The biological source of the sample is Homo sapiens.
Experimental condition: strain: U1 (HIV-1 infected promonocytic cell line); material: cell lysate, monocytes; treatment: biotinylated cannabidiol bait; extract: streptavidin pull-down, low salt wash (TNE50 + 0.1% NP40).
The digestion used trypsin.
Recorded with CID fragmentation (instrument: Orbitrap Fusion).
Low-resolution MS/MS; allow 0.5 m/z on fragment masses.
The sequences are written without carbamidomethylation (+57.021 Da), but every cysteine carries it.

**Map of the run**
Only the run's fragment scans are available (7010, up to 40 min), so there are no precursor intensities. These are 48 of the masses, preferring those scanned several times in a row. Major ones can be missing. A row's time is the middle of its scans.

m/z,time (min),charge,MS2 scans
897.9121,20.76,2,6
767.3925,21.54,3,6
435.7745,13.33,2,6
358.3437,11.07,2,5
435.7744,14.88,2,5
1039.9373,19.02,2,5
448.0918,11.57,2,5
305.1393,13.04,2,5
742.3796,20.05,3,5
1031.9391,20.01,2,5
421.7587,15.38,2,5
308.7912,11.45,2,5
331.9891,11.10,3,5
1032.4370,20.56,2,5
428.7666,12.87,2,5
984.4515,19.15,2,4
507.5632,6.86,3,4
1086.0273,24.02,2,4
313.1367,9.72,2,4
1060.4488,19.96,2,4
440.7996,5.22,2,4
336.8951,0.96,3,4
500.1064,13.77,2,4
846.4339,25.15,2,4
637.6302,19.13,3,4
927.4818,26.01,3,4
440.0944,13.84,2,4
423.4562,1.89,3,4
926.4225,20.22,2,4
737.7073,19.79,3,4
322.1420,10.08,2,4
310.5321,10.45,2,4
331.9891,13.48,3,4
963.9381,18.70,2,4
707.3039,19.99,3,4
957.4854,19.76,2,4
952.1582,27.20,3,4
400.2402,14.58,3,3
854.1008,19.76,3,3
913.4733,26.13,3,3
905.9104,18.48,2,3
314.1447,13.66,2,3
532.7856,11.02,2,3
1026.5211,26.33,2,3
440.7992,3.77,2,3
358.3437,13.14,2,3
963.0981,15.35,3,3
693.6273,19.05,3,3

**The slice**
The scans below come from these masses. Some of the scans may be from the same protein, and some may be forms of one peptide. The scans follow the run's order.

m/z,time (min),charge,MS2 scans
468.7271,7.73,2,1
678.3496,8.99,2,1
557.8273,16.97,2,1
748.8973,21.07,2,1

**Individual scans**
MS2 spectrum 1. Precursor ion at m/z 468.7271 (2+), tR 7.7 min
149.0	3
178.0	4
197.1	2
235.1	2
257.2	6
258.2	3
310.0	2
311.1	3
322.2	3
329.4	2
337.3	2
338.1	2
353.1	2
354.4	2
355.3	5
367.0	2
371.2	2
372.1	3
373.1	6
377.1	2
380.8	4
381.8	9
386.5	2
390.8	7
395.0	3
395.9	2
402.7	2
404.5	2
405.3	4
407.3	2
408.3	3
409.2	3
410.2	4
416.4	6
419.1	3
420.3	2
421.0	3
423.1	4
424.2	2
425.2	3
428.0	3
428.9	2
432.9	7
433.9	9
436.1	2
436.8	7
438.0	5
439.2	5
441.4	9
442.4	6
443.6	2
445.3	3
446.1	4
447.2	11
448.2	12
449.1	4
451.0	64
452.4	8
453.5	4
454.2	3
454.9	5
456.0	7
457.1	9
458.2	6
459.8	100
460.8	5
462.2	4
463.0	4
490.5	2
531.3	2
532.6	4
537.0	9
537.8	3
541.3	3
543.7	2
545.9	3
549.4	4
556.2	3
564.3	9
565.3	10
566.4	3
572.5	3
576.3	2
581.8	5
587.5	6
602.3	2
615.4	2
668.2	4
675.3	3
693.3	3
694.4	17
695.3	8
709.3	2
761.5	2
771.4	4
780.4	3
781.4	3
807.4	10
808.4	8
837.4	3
What each peak is:
322.2  y2+ +RM[Oxidation]
451.0  y3+ +E
564.3  y4+ +I
693.3  y5+ +E
373.1  b4+
771.4  b7+ +IER
381.8  y6-H2O++
459.8  precursor-H2O++
First choice: VGSEIERM[Oxidation] - almost certain

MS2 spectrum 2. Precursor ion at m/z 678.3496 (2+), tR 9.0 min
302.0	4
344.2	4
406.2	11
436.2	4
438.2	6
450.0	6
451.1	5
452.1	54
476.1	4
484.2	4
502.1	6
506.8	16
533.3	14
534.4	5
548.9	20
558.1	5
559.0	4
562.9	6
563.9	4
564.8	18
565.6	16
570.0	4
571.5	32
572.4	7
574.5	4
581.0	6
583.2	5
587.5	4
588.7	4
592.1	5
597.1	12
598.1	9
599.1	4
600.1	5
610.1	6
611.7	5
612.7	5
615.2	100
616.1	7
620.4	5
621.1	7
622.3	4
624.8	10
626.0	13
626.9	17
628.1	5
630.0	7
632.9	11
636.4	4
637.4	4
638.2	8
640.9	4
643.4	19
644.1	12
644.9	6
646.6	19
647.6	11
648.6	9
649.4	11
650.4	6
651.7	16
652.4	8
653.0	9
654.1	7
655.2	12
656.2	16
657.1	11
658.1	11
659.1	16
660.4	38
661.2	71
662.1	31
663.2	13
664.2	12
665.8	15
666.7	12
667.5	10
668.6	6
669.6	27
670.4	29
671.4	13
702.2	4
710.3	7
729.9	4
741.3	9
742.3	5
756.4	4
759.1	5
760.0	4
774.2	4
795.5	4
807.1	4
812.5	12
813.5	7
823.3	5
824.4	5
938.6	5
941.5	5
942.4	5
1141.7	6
What each peak is:
533.3  y5+
670.4  y6+ +H
741.3  y7+ +A
812.5  y8+ +A
941.5  y9+ +E
506.8  y10++ +A
571.5  y11++ +E
344.2  b3+ +TIE
615.2  b6+ +AEA
823.3  b8+ +AH
652.4  y6-H2O+
669.6  precursor-H2O++
534.4  y5+ M+1
616.1  b6+ M+1
671.4  y6+ M+1
742.3  y7+ M+1
813.5  y8+ M+1
First choice: TIEAEAAHGTVTR - almost certain

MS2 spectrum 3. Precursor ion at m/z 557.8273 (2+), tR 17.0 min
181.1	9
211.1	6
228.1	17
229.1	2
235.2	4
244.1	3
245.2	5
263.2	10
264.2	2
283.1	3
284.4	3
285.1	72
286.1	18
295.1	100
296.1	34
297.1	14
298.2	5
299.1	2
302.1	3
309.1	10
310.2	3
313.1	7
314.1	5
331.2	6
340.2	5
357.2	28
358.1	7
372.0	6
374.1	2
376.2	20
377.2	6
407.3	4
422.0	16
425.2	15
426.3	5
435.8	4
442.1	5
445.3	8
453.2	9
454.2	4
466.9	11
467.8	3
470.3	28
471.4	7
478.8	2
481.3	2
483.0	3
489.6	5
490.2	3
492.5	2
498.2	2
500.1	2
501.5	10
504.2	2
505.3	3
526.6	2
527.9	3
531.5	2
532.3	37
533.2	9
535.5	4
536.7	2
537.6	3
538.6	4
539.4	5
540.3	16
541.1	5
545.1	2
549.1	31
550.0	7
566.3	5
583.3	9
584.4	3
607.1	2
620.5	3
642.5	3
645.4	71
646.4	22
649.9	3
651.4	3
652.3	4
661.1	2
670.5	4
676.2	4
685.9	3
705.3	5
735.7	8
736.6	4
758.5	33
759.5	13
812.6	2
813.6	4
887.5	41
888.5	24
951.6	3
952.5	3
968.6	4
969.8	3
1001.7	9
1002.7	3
What each peak is:
331.2  y3+ +ALK
445.3  y4+ +N
532.3  y5+ +S
645.4  y6+ +L
758.5  y7+ +I
887.5  y8+ +E
1001.7  y9+ +N
501.5  y9++
228.1  b2+ +IN
357.2  b3+ +E
470.3  b4+ +I
583.3  b5+ +L
670.5  b6+ +S
968.6  b9+ +NAL
211.1  b2-NH3+
340.2  b3-NH3+
453.2  b4-NH3+
566.3  b5-NH3+
652.3  b6-H2O+
951.6  b9-NH3+
549.1  precursor-H2O++
358.1  b3+ M+1
471.4  b4+ M+1
533.2  y5+ M+1
584.4  b5+ M+1
646.4  y6+ M+1
759.5  y7+ M+1
888.5  y8+ M+1
969.8  b9+ M+1
1002.7  y9+ M+1
First choice: INEILSNALK - almost certain

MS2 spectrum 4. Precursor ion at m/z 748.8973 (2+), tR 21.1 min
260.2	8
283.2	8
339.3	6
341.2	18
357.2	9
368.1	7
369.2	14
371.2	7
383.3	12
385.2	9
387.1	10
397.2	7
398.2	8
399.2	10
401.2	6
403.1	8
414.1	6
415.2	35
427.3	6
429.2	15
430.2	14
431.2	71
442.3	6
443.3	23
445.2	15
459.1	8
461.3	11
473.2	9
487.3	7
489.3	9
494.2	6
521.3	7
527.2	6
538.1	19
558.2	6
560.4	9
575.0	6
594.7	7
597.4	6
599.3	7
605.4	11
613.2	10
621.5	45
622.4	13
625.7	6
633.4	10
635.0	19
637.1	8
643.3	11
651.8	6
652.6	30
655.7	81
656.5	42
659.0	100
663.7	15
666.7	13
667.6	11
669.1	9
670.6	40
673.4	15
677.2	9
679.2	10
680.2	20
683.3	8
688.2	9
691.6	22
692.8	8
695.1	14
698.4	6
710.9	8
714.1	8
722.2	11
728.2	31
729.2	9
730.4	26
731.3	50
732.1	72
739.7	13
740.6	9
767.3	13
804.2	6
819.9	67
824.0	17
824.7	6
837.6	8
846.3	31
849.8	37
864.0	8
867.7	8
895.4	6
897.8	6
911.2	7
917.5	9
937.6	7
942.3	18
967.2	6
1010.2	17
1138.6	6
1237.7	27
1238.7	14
What each peak is:
260.2  y2+ +KL
473.2  y4+ +NV
560.4  y5+ +S
673.4  y6+ +L
730.4  y7+ +G
599.3  y11++
635.0  y12++ +A
691.6  y13++ +L
357.2  b4+
767.3  b7+ +CIH
937.6  b9+ +GL
1138.6  b11+ +SN
1237.7  b12+ +V
341.2  y3-H2O+
489.3  a5+
739.7  precursor-H2O++
1238.7  b12+ M+1
First choice: DLAGCIHGLSNVKL - almost certain

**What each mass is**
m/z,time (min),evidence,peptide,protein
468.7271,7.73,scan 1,VGSEIERM[Oxidation],HNRNPM
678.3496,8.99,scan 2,TIEAEAAHGTVTR,IDH2
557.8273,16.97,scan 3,INEILSNALK,HNRNPM
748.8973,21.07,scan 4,DLAGCIHGLSNVKL,IDH2

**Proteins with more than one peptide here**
- Scans 1 and 3: 2 peptides of Heterogeneous nuclear ribonucleoprotein M (HNRNPM, P52272). These scans cover residues 372-381 and 430-437 of its 730 residues.
- Scans 2 and 4: 2 peptides of Isocitrate dehydrogenase [NADP], mitochondrial (IDH2, P48735). These scans cover residues 341-353 and 414-427 of its 452 residues.